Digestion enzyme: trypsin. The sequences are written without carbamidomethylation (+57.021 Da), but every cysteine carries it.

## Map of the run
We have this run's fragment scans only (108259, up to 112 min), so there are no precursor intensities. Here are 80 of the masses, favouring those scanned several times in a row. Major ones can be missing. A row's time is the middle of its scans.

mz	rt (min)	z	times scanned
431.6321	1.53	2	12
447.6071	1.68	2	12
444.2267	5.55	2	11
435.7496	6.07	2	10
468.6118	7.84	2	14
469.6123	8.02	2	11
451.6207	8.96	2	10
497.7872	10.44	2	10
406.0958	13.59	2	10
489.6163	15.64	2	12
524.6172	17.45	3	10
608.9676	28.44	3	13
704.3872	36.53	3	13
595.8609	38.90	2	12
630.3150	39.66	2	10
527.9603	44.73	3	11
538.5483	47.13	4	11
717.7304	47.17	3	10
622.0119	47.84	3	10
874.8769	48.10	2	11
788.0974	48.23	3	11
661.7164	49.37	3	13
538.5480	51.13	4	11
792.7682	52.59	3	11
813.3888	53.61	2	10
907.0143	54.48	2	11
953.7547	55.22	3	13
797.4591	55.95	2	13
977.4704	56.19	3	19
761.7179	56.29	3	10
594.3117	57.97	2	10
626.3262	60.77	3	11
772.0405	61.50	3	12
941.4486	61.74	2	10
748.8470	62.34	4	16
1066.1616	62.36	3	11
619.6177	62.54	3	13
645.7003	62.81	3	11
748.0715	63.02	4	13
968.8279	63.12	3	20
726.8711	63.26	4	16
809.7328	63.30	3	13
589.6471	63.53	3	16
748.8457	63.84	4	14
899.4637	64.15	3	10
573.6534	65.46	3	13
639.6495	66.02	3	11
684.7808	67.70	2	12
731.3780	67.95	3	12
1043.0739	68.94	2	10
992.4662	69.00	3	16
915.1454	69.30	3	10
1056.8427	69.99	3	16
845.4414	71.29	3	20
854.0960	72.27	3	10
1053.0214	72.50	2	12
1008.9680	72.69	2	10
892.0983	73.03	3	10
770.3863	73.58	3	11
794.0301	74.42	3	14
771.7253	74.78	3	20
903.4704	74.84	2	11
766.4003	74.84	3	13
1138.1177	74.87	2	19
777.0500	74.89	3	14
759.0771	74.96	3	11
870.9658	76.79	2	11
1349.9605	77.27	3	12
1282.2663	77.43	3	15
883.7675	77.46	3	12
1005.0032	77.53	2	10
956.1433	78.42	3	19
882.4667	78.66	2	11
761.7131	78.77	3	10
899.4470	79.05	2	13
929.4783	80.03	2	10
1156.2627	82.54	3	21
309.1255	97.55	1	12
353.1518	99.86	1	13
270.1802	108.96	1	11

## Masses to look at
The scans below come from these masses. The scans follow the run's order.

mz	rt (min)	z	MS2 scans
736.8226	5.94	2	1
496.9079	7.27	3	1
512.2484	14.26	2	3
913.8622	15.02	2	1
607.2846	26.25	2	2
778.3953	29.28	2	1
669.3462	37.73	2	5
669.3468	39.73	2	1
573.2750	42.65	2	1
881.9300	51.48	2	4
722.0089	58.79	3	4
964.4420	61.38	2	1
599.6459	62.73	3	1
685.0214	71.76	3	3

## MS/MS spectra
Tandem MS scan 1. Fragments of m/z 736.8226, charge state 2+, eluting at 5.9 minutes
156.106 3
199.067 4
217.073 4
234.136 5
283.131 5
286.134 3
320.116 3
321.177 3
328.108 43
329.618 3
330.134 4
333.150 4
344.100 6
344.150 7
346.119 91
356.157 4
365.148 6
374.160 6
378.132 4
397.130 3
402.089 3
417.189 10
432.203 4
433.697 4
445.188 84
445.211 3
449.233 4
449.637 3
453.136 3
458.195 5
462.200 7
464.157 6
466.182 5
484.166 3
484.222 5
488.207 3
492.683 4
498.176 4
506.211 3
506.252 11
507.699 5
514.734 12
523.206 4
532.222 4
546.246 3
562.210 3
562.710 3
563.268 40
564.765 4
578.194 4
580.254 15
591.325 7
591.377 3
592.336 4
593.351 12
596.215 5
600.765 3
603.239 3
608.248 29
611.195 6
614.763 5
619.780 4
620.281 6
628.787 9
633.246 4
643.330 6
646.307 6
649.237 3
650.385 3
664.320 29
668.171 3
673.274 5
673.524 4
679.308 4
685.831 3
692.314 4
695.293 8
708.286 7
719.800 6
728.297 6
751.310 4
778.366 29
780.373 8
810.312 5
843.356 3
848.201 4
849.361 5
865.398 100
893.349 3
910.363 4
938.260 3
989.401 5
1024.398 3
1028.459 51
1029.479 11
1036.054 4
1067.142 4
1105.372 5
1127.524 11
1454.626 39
Interpretation: DTEVYSNTGGQSSK
Confidence: 99%
Runners-up: n/a
Fragment ions: 321.177 [y3]; 449.233 [y4]; 506.252 [y5]; 563.268 [y6]; 664.320 [y7]; 778.366 [y8]; 865.398 [y9]; 1028.459 [y10]; 514.734 [y10++]; 1127.524 [y11]; 628.787 [y12++]; 679.308 [y13++]; 346.119 [b3]; 445.188 [b4]; 608.248 [b5]; 695.293 [b6]; 910.363 [b8]; 1024.398 [b10]; 432.203 [y4-NH3]; 546.246 [y6-NH3]; 646.307 [y7-H2O]; 506.211 [y10-NH3++]; 619.780 [y12-H2O++]; 620.281 [y12-NH3++]; 199.067 [b2-H2O]; 328.108 [b3-H2O]; 893.349 [b8-NH3]; 580.254 [a5]; 728.297 [prec-NH3++]

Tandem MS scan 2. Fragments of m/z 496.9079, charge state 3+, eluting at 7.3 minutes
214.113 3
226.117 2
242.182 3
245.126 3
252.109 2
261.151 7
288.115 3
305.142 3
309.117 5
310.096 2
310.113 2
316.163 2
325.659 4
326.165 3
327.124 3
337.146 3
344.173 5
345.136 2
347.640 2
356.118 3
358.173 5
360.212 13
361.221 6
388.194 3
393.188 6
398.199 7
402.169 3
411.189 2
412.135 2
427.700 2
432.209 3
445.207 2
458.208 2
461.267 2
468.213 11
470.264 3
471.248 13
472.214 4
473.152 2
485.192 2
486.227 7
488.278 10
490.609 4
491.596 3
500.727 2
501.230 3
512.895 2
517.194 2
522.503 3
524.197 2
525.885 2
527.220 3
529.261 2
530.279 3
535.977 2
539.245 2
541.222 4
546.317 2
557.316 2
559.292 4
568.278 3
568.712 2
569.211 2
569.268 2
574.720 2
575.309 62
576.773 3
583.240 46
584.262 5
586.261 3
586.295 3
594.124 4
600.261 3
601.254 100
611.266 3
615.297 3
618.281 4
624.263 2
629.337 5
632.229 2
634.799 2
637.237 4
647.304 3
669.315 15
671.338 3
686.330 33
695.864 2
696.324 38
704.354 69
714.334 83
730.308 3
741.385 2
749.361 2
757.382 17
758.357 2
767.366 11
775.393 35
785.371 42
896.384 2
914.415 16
Interpretation: EERADIAESQVNK
Confidence: 99%
Runners-up: n/a
Fragment ions: 261.151 [y2]; 488.278 [y4]; 575.309 [y5]; 704.354 [y6]; 775.393 [y7]; 388.194 [y7++]; 486.227 [b4]; 601.254 [b5]; 714.334 [b6]; 785.371 [b7]; 393.188 [b7++]; 914.415 [b8]; 501.230 [b9++]; 471.248 [y4-NH3]; 686.330 [y6-H2O]; 344.173 [y6-NH3++]; 757.382 [y7-H2O]; 758.357 [y7-NH3]; 529.261 [y10-NH3++]; 671.338 [y12-H2O++]; 468.213 [b4-H2O]; 583.240 [b5-H2O]; 696.324 [b6-H2O]; 767.366 [b7-H2O]; 896.384 [b8-H2O]; 288.115 [int AES]; 327.124 [int ESQ-H2O]; 345.136 [int ESQ]; 472.214 [int ERAD]

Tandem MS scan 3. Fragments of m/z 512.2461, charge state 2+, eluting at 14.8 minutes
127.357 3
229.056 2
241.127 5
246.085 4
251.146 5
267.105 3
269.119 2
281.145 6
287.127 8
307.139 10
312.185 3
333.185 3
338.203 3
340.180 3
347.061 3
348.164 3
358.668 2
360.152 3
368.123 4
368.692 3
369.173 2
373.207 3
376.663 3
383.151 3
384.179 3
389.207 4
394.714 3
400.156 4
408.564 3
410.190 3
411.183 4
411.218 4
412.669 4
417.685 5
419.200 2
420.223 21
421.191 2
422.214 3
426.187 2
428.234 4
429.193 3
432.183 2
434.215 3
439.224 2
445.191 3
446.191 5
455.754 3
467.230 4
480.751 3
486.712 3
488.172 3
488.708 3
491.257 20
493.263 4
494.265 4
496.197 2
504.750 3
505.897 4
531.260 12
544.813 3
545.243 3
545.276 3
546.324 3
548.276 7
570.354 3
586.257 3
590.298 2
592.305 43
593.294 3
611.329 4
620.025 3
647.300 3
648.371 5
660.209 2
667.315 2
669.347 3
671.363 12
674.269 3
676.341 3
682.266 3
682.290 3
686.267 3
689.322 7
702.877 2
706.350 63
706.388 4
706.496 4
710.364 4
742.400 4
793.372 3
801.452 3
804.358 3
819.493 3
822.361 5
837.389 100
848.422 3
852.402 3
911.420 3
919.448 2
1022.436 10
Interpretation: SVMNTALCK
Confidence: 99%
Runners-up: n/a
Fragment ions: 307.139 [y2]; 420.223 [y3]; 491.257 [y4]; 592.305 [y5]; 706.350 [y6]; 837.389 [y7]; 419.200 [y7++]; 432.183 [b4]; 689.322 [y6-NH3]; 410.190 [y7-H2O++]; 586.257 [b6-H2O]

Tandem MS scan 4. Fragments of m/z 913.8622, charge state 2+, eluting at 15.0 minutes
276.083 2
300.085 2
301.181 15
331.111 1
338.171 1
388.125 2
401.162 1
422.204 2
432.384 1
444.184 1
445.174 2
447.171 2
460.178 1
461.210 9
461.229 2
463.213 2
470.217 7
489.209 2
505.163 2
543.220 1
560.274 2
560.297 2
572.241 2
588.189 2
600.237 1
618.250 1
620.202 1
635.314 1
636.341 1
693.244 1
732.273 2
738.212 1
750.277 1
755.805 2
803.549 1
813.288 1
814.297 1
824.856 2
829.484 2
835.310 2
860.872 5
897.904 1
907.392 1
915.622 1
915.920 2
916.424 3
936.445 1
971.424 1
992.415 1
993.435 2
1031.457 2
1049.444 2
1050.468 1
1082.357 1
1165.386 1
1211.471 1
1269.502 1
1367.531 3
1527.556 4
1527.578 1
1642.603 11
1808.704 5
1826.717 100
Interpretation: ALDCTGCGSCANVCPGK
Confidence: 99%
Runners-up: n/a
Fragment ions: 301.181 [y3]; 461.210 [y4]; 560.297 [y5]; 992.415 [y9]; 1049.444 [y10]; 1367.531 [y13]; 1527.578 [y14]; 1642.603 [y15]; 460.178 [b4]; 618.250 [b6]; 835.310 [b8]; 1082.357 [b10]; 444.184 [y4-NH3]; 1031.457 [y10-H2O]; 813.288 [y15-NH3++]; 543.220 [b5-H2O]; 600.237 [b6-H2O]; 1826.717 [prec]

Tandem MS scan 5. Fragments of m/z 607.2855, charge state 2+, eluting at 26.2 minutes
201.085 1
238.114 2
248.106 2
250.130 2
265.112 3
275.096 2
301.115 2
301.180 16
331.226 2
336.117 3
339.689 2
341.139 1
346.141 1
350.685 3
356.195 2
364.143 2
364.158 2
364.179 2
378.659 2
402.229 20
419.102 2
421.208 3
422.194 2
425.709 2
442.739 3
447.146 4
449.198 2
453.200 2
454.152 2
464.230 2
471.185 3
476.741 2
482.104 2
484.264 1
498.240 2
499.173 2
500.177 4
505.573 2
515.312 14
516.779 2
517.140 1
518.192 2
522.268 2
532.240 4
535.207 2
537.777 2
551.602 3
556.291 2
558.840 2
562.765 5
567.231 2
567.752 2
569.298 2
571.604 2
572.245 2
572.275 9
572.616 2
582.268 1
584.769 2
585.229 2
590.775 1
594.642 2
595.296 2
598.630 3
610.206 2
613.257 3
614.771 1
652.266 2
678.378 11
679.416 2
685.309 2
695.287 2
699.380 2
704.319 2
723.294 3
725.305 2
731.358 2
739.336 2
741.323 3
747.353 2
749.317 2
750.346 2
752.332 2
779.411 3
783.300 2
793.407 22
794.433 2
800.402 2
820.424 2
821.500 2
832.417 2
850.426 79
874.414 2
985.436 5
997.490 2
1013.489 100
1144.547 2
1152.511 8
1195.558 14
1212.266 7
Interpretation: AEYGDYITGPK
Confidence: 99%
Runners-up: n/a
Fragment ions: 301.180 [y3]; 402.229 [y4]; 515.312 [y5]; 678.378 [y6]; 339.689 [y6++]; 793.407 [y7]; 850.426 [y8]; 425.709 [y8++]; 1013.489 [y9]; 201.085 [b2]; 364.143 [b3]; 832.417 [y8-H2O]; 498.240 [y9-H2O++]; 562.765 [y10-H2O++]; 346.141 [b3-H2O]; 518.192 [b5-H2O]; 336.117 [int YGD]; 449.198 [int GDYI]; 499.173 [int YGDY]

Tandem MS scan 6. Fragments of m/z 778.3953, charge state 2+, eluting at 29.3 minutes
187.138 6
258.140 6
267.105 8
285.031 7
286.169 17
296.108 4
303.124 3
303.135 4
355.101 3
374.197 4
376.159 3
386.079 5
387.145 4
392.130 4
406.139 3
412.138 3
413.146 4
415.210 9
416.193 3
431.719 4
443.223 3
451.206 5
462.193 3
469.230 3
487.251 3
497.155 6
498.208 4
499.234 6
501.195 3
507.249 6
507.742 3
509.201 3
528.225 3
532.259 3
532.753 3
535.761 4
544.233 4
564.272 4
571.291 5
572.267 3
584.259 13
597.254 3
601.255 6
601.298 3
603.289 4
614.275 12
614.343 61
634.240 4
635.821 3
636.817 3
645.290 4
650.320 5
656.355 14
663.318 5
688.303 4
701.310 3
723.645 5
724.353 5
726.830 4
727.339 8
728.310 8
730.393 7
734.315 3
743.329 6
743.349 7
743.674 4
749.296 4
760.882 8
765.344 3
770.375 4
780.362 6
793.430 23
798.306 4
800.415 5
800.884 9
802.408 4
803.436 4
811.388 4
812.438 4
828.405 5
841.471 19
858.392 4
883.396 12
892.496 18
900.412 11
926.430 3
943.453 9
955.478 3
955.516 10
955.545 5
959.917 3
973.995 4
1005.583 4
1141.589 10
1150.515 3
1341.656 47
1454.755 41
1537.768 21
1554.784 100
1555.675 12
Interpretation: TIAEGENLNPELQK
Confidence: 95%
Runners-up: n/a
Fragment ions: 614.343 [y5]; 841.471 [y7]; 955.516 [y8]; 1141.589 [y10]; 571.291 [y10++]; 635.821 [y11++]; 1341.656 [y12]; 1454.755 [y13]; 286.169 [b3]; 415.210 [b4]; 828.405 [b8]; 258.140 [y2-NH3]; 811.388 [b8-NH3]; 1150.515 [b11-H2O]; 800.415 [a8]

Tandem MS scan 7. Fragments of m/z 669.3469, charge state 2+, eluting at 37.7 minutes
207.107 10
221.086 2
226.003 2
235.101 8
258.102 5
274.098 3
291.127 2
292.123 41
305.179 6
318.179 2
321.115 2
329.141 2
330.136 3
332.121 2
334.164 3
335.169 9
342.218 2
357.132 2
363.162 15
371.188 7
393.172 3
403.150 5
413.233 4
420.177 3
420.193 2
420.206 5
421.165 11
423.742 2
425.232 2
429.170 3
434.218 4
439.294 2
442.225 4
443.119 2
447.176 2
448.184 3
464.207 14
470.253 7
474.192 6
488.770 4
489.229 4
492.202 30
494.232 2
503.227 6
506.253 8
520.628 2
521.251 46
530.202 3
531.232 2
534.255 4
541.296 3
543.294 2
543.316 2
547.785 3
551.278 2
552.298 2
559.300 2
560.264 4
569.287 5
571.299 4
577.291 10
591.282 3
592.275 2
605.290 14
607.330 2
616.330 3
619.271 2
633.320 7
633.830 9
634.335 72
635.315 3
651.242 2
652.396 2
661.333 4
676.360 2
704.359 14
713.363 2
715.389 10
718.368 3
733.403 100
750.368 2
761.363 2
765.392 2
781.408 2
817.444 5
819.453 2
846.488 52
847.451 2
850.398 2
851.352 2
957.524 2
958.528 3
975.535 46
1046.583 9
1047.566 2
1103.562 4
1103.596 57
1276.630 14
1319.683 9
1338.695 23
Interpretation: AYGAEIVLTDGTK
Confidence: 99%
Runners-up: n/a
Fragment ions: 305.179 [y3]; 420.206 [y4]; 521.251 [y5]; 634.335 [y6]; 733.403 [y7]; 846.488 [y8]; 423.742 [y8++]; 975.535 [y9]; 1046.583 [y10]; 1103.596 [y11]; 552.298 [y11++]; 633.830 [y12++]; 292.123 [b3]; 363.162 [b4]; 492.202 [b5]; 605.290 [b6]; 704.359 [b7]; 817.444 [b8]; 616.330 [y6-H2O]; 715.389 [y7-H2O]; 957.524 [y9-H2O]; 958.528 [y9-NH3]; 543.294 [y11-H2O++]; 474.192 [b5-H2O]; 335.169 [a4]; 577.291 [a6]; 676.360 [a7]; 371.188 [int GAEI]

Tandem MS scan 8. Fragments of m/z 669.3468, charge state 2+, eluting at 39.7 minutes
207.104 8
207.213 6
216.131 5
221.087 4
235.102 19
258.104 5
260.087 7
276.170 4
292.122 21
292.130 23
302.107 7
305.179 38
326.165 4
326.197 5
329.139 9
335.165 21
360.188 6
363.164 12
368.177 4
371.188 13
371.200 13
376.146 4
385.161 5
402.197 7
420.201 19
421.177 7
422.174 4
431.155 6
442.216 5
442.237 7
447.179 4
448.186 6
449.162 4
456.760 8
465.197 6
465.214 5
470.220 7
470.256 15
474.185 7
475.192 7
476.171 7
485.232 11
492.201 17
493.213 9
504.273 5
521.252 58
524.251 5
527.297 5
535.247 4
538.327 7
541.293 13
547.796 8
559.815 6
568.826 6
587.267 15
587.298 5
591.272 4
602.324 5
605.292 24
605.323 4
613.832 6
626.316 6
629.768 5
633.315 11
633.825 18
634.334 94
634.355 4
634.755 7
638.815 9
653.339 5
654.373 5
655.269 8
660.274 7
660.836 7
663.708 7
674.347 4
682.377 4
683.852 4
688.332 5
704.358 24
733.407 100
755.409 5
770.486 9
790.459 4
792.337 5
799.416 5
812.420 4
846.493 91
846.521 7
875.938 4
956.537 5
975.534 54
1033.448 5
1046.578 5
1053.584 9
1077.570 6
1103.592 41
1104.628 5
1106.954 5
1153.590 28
The same precursor as scan 7, but 2 min later. Shared peaks include that scan's y5, y6, y7, y8, y9, y10, y11 and y12++.
Interpretation: AYGAEIVLTDGTK
Confidence: 99%
Runners-up: n/a
Fragment ions: 305.179 [y3]; 420.201 [y4]; 521.252 [y5]; 634.334 [y6]; 733.407 [y7]; 846.493 [y8]; 975.534 [y9]; 1046.578 [y10]; 1103.592 [y11]; 633.825 [y12++]; 292.130 [b3]; 363.164 [b4]; 492.201 [b5]; 605.292 [b6]; 704.358 [b7]; 402.197 [y4-H2O]; 660.836 [prec-NH3++]; 371.188 [int GAEI]

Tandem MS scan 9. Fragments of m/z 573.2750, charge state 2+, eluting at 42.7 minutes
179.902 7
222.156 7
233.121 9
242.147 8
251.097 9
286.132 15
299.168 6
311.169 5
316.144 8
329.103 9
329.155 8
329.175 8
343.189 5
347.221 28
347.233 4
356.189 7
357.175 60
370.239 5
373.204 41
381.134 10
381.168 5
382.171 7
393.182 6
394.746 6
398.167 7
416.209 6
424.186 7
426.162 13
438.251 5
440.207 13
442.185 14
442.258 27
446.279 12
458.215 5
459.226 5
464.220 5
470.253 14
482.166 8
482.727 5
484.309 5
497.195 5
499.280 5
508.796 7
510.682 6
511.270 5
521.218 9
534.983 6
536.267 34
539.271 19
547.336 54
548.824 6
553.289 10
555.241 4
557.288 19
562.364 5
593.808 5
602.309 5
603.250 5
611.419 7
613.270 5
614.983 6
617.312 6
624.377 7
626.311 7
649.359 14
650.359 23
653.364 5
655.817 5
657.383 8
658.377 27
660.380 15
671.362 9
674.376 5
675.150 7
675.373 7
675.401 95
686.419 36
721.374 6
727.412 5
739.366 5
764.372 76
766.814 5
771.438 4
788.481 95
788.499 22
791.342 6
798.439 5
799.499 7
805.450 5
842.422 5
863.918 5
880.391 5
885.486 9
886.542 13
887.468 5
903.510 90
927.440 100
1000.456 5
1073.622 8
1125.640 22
Interpretation: AFYDIYPEK
Confidence: 99%
Runners-up: n/a
Fragment ions: 373.204 [y3]; 536.267 [y4]; 649.359 [y5]; 764.372 [y6]; 927.440 [y7]; 464.220 [y7++]; 382.171 [b3]; 497.195 [b4]

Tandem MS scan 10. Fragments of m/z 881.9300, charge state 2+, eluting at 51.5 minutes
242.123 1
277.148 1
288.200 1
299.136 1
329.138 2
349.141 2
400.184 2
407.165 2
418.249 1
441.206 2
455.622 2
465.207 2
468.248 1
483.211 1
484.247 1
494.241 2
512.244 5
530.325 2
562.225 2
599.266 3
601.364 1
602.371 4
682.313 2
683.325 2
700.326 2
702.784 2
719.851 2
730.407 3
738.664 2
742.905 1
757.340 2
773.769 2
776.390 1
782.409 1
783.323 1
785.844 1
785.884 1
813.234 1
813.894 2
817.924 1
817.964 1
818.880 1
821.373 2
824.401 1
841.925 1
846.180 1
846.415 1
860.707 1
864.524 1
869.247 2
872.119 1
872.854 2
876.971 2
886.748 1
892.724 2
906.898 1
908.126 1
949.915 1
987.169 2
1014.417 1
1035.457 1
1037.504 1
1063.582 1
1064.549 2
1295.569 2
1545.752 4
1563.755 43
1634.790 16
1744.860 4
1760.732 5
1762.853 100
Interpretation: GAAPSGASTGEFEALELR
Confidence: 99%
Runners-up: n/a
Fragment ions: 288.200 [y2]; 530.325 [y4]; 601.364 [y5]; 730.407 [y6]; 1563.755 [y15]; 1634.790 [y16]; 441.206 [b6]; 512.244 [b7]; 599.266 [b8]; 700.326 [b9]; 757.340 [b10]; 1545.752 [y15-H2O]; 682.313 [b9-H2O]; 484.247 [a7]; 1762.853 [prec]

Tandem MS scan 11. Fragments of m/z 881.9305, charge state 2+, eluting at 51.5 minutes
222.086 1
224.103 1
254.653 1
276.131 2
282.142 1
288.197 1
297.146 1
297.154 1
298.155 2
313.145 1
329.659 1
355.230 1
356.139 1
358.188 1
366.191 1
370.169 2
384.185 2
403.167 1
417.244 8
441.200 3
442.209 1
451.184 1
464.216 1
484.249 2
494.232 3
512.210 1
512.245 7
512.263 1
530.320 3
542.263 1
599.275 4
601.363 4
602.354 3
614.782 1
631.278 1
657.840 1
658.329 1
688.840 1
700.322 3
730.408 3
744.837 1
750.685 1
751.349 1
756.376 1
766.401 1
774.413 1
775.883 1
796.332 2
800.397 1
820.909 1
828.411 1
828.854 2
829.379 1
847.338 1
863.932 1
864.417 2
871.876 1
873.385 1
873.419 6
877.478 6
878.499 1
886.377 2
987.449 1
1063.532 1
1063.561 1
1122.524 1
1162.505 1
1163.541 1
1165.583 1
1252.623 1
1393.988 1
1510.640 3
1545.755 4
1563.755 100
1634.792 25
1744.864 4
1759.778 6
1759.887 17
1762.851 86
Same precursor as scan 10 and at about the same time. Shared peaks include that scan's b8, b9, y2, y4, y5, y6, y15 and y16.
Interpretation: GAAPSGASTGEFEALELR
Confidence: 99%
Runners-up: n/a
Fragment ions: 288.197 [y2]; 417.244 [y3]; 530.320 [y4]; 601.363 [y5]; 730.408 [y6]; 877.478 [y7]; 1063.532 [y9]; 1563.755 [y15]; 1634.792 [y16]; 297.154 [b4]; 384.185 [b5]; 441.200 [b6]; 512.245 [b7]; 599.275 [b8]; 700.322 [b9]; 886.377 [b11]; 1162.505 [b13]; 1545.755 [y15-H2O]; 494.232 [b7-H2O]; 484.249 [a7]; 873.419 [prec-NH3++]; 1762.851 [prec]

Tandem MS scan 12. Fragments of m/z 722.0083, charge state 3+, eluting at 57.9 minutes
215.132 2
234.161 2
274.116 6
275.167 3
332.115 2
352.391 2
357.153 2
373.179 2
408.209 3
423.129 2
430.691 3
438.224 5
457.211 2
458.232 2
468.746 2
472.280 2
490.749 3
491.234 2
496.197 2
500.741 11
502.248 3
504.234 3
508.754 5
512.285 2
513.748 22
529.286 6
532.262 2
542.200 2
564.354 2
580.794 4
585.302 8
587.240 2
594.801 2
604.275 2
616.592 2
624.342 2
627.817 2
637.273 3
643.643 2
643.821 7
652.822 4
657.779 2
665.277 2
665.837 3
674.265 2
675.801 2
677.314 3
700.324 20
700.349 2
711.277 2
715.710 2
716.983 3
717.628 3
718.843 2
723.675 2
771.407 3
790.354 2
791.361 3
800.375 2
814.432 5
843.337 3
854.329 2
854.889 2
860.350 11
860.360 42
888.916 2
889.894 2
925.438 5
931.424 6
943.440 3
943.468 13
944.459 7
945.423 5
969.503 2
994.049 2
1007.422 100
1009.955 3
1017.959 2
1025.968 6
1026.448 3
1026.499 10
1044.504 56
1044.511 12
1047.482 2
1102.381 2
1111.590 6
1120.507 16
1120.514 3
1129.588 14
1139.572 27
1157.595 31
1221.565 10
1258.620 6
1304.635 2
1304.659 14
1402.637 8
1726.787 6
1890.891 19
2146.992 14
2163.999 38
Interpretation: LCVRPTSETLFCDFYQK
Confidence: 99%
Runners-up: n/a
Fragment ions: 275.167 [y2]; 585.302 [y4]; 700.324 [y5]; 860.360 [y6]; 430.691 [y6++]; 1007.422 [y7]; 1120.514 [y8]; 1221.565 [y9]; 675.801 [y10++]; 1890.891 [y15]; 1025.968 [y16++]; 529.286 [b4]; 814.432 [b7]; 943.468 [b8]; 1044.511 [b9]; 1157.595 [b10]; 1304.659 [b11]; 790.354 [b13++]; 1726.787 [b14]; 945.423 [b15++]; 843.337 [y6-NH3]; 925.438 [b8-H2O]; 1026.499 [b9-H2O]; 513.748 [b9-H2O++]; 1139.572 [b10-H2O]; 643.821 [b11-H2O++]; 854.889 [b14-H2O++]; 2163.999 [prec]; 423.129 [int FCD]

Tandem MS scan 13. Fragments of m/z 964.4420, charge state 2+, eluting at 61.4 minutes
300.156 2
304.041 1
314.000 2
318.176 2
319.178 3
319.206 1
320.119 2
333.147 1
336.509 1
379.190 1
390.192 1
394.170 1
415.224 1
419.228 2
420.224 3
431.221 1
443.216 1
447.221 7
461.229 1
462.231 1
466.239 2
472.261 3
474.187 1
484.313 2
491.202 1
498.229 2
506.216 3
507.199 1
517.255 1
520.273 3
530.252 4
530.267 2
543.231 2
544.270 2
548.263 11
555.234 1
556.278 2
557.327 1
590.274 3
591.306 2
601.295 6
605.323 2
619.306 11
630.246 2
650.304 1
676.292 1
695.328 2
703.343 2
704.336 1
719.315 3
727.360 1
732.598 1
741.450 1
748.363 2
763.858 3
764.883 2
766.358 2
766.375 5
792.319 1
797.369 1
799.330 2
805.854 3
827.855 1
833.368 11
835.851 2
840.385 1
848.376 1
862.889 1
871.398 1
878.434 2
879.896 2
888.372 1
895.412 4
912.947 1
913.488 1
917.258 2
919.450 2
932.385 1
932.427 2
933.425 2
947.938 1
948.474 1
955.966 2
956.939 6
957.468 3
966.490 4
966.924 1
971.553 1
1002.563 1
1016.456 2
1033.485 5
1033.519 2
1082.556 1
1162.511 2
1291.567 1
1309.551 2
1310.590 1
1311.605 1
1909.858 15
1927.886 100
Interpretation: LGFETAFETVNEEANEK
Confidence: 99%
Runners-up: n/a
Fragment ions: 390.192 [y3]; 461.229 [y4]; 590.274 [y5]; 719.315 [y6]; 833.368 [y7]; 932.427 [y8]; 1033.485 [y9]; 1162.511 [y10]; 805.854 [y14++]; 318.176 [b3]; 447.221 [b4]; 548.263 [b5]; 619.306 [b6]; 766.375 [b7]; 895.412 [b8]; 443.216 [y4-H2O]; 1016.456 [y9-NH3]; 1291.567 [y11-H2O]; 530.267 [b5-H2O]; 601.295 [b6-H2O]; 748.363 [b7-H2O]; 419.228 [a4]; 520.273 [a5]; 591.306 [a6]; 1927.886 [prec]; 933.425 [y8 isotope]

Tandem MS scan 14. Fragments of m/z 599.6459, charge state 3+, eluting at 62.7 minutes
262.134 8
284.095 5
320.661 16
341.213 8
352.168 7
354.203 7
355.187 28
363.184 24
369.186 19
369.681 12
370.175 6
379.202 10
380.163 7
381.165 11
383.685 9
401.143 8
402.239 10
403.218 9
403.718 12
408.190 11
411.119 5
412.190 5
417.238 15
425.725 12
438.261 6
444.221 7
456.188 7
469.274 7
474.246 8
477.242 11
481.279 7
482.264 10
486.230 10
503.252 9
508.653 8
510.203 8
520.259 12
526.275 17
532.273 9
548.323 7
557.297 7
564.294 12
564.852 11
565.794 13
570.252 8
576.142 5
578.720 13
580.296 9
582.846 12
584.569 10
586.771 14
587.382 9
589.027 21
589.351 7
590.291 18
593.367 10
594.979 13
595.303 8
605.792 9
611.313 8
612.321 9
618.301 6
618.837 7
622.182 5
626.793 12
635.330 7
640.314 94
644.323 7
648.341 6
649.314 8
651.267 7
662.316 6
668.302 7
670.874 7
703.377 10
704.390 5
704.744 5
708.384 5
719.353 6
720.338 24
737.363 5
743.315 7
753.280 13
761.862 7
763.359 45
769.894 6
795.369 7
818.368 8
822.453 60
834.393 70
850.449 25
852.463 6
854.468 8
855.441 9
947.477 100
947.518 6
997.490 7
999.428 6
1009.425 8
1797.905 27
Interpretation: FLAHGNPLLADWVTDK
Confidence: 99%
Runners-up: n/a
Fragment ions: 262.134 [y2]; 363.184 [y3]; 648.341 [y5]; 763.359 [y6]; 834.393 [y7]; 947.477 [y8]; 474.246 [y8++]; 526.275 [b5]; 640.314 [b6]; 320.661 [b6++]; 737.363 [b7]; 369.186 [b7++]; 850.449 [b8]; 425.725 [b8++]; 482.264 [b9++]; 719.353 [b7-H2O]; 720.338 [b7-NH3]; 612.321 [a6]; 822.453 [a8]; 379.202 [int LAHG]; 380.163 [int AHGN]; 486.230 [int LADW]

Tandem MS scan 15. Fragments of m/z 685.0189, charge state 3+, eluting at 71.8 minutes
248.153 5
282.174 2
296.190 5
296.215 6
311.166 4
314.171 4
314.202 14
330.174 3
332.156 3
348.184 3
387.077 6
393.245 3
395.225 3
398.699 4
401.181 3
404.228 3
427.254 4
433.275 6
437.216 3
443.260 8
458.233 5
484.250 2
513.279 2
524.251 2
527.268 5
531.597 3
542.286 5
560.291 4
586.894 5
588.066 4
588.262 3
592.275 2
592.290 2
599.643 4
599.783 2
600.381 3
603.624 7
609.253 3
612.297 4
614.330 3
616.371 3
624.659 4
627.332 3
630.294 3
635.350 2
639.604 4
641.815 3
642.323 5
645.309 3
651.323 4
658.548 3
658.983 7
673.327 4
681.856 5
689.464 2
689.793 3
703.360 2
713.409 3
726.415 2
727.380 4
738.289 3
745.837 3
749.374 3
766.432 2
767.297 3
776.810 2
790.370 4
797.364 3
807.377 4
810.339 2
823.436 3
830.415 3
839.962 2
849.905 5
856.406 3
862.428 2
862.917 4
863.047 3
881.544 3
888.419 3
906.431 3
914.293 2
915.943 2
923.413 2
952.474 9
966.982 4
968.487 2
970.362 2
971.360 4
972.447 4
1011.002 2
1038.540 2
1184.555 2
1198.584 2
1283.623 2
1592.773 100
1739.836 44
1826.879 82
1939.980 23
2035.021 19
Interpretation: LLSFPNVVMTSHQGFFTK
Confidence: 90%
Runners-up: n/a
Fragment ions: 248.153 [y2]; 395.225 [y3]; 542.286 [y4]; 727.380 [y6]; 592.275 [y10++]; 641.815 [y11++]; 1592.773 [y14]; 1739.836 [y15]; 1826.879 [y16]; 1939.980 [y17]; 314.202 [b3]; 296.190 [b3-H2O]; 443.260 [b4-H2O]; 311.166 [int PNV]; 332.156 [int SFP]; 458.233 [int FPNV]; 642.323 [int PNVVMT]

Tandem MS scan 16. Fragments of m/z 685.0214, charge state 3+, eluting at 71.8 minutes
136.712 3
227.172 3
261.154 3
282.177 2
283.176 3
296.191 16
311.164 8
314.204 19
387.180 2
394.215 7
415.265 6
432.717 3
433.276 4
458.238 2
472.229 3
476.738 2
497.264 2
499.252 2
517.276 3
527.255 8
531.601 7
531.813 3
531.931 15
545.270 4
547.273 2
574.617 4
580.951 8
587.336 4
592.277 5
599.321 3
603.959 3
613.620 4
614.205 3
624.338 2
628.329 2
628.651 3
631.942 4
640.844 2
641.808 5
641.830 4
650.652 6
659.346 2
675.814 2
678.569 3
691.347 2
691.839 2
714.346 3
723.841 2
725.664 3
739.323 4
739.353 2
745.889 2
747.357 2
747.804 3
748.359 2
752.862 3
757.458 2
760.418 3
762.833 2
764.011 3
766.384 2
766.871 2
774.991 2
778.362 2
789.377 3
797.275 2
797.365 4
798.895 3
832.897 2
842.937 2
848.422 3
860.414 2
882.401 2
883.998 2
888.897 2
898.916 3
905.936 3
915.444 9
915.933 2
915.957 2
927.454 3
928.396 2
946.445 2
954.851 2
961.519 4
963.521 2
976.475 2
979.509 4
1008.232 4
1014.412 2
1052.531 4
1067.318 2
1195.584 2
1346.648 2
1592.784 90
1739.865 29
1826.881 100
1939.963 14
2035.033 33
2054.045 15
The same precursor as scan 15 and at about the same time. The peaks in common include scan 15's b3, y10++, y11++, y14, y15, y16 and y17.
Interpretation: LLSFPNVVMTSHQGFFTK
Confidence: 99%
Runners-up: n/a
Fragment ions: 599.321 [y5]; 432.717 [y7++]; 1052.531 [y9]; 592.277 [y10++]; 641.808 [y11++]; 691.347 [y12++]; 748.359 [y13++]; 1592.784 [y14]; 1739.865 [y15]; 1826.881 [y16]; 1939.963 [y17]; 227.172 [b2]; 314.204 [b3]; 739.353 [y13-H2O++]; 296.191 [b3-H2O]; 458.238 [int FPNV]

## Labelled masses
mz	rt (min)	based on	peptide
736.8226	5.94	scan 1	DTEVYSNTGGQSSK
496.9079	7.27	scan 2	EERADIAESQVNK
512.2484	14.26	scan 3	SVMNTALCK
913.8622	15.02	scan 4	ALDCTGCGSCANVCPGK
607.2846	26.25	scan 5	AEYGDYITGPK
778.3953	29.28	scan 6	TIAEGENLNPELQK
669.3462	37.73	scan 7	AYGAEIVLTDGTK
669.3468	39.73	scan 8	AYGAEIVLTDGTK
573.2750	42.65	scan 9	AFYDIYPEK
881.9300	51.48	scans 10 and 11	GAAPSGASTGEFEALELR
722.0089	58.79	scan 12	LCVRPTSETLFCDFYQK
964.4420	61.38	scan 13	LGFETAFETVNEEANEK
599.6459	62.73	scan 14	FLAHGNPLLADWVTDK
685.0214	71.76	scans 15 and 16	LLSFPNVVMTSHQGFFTK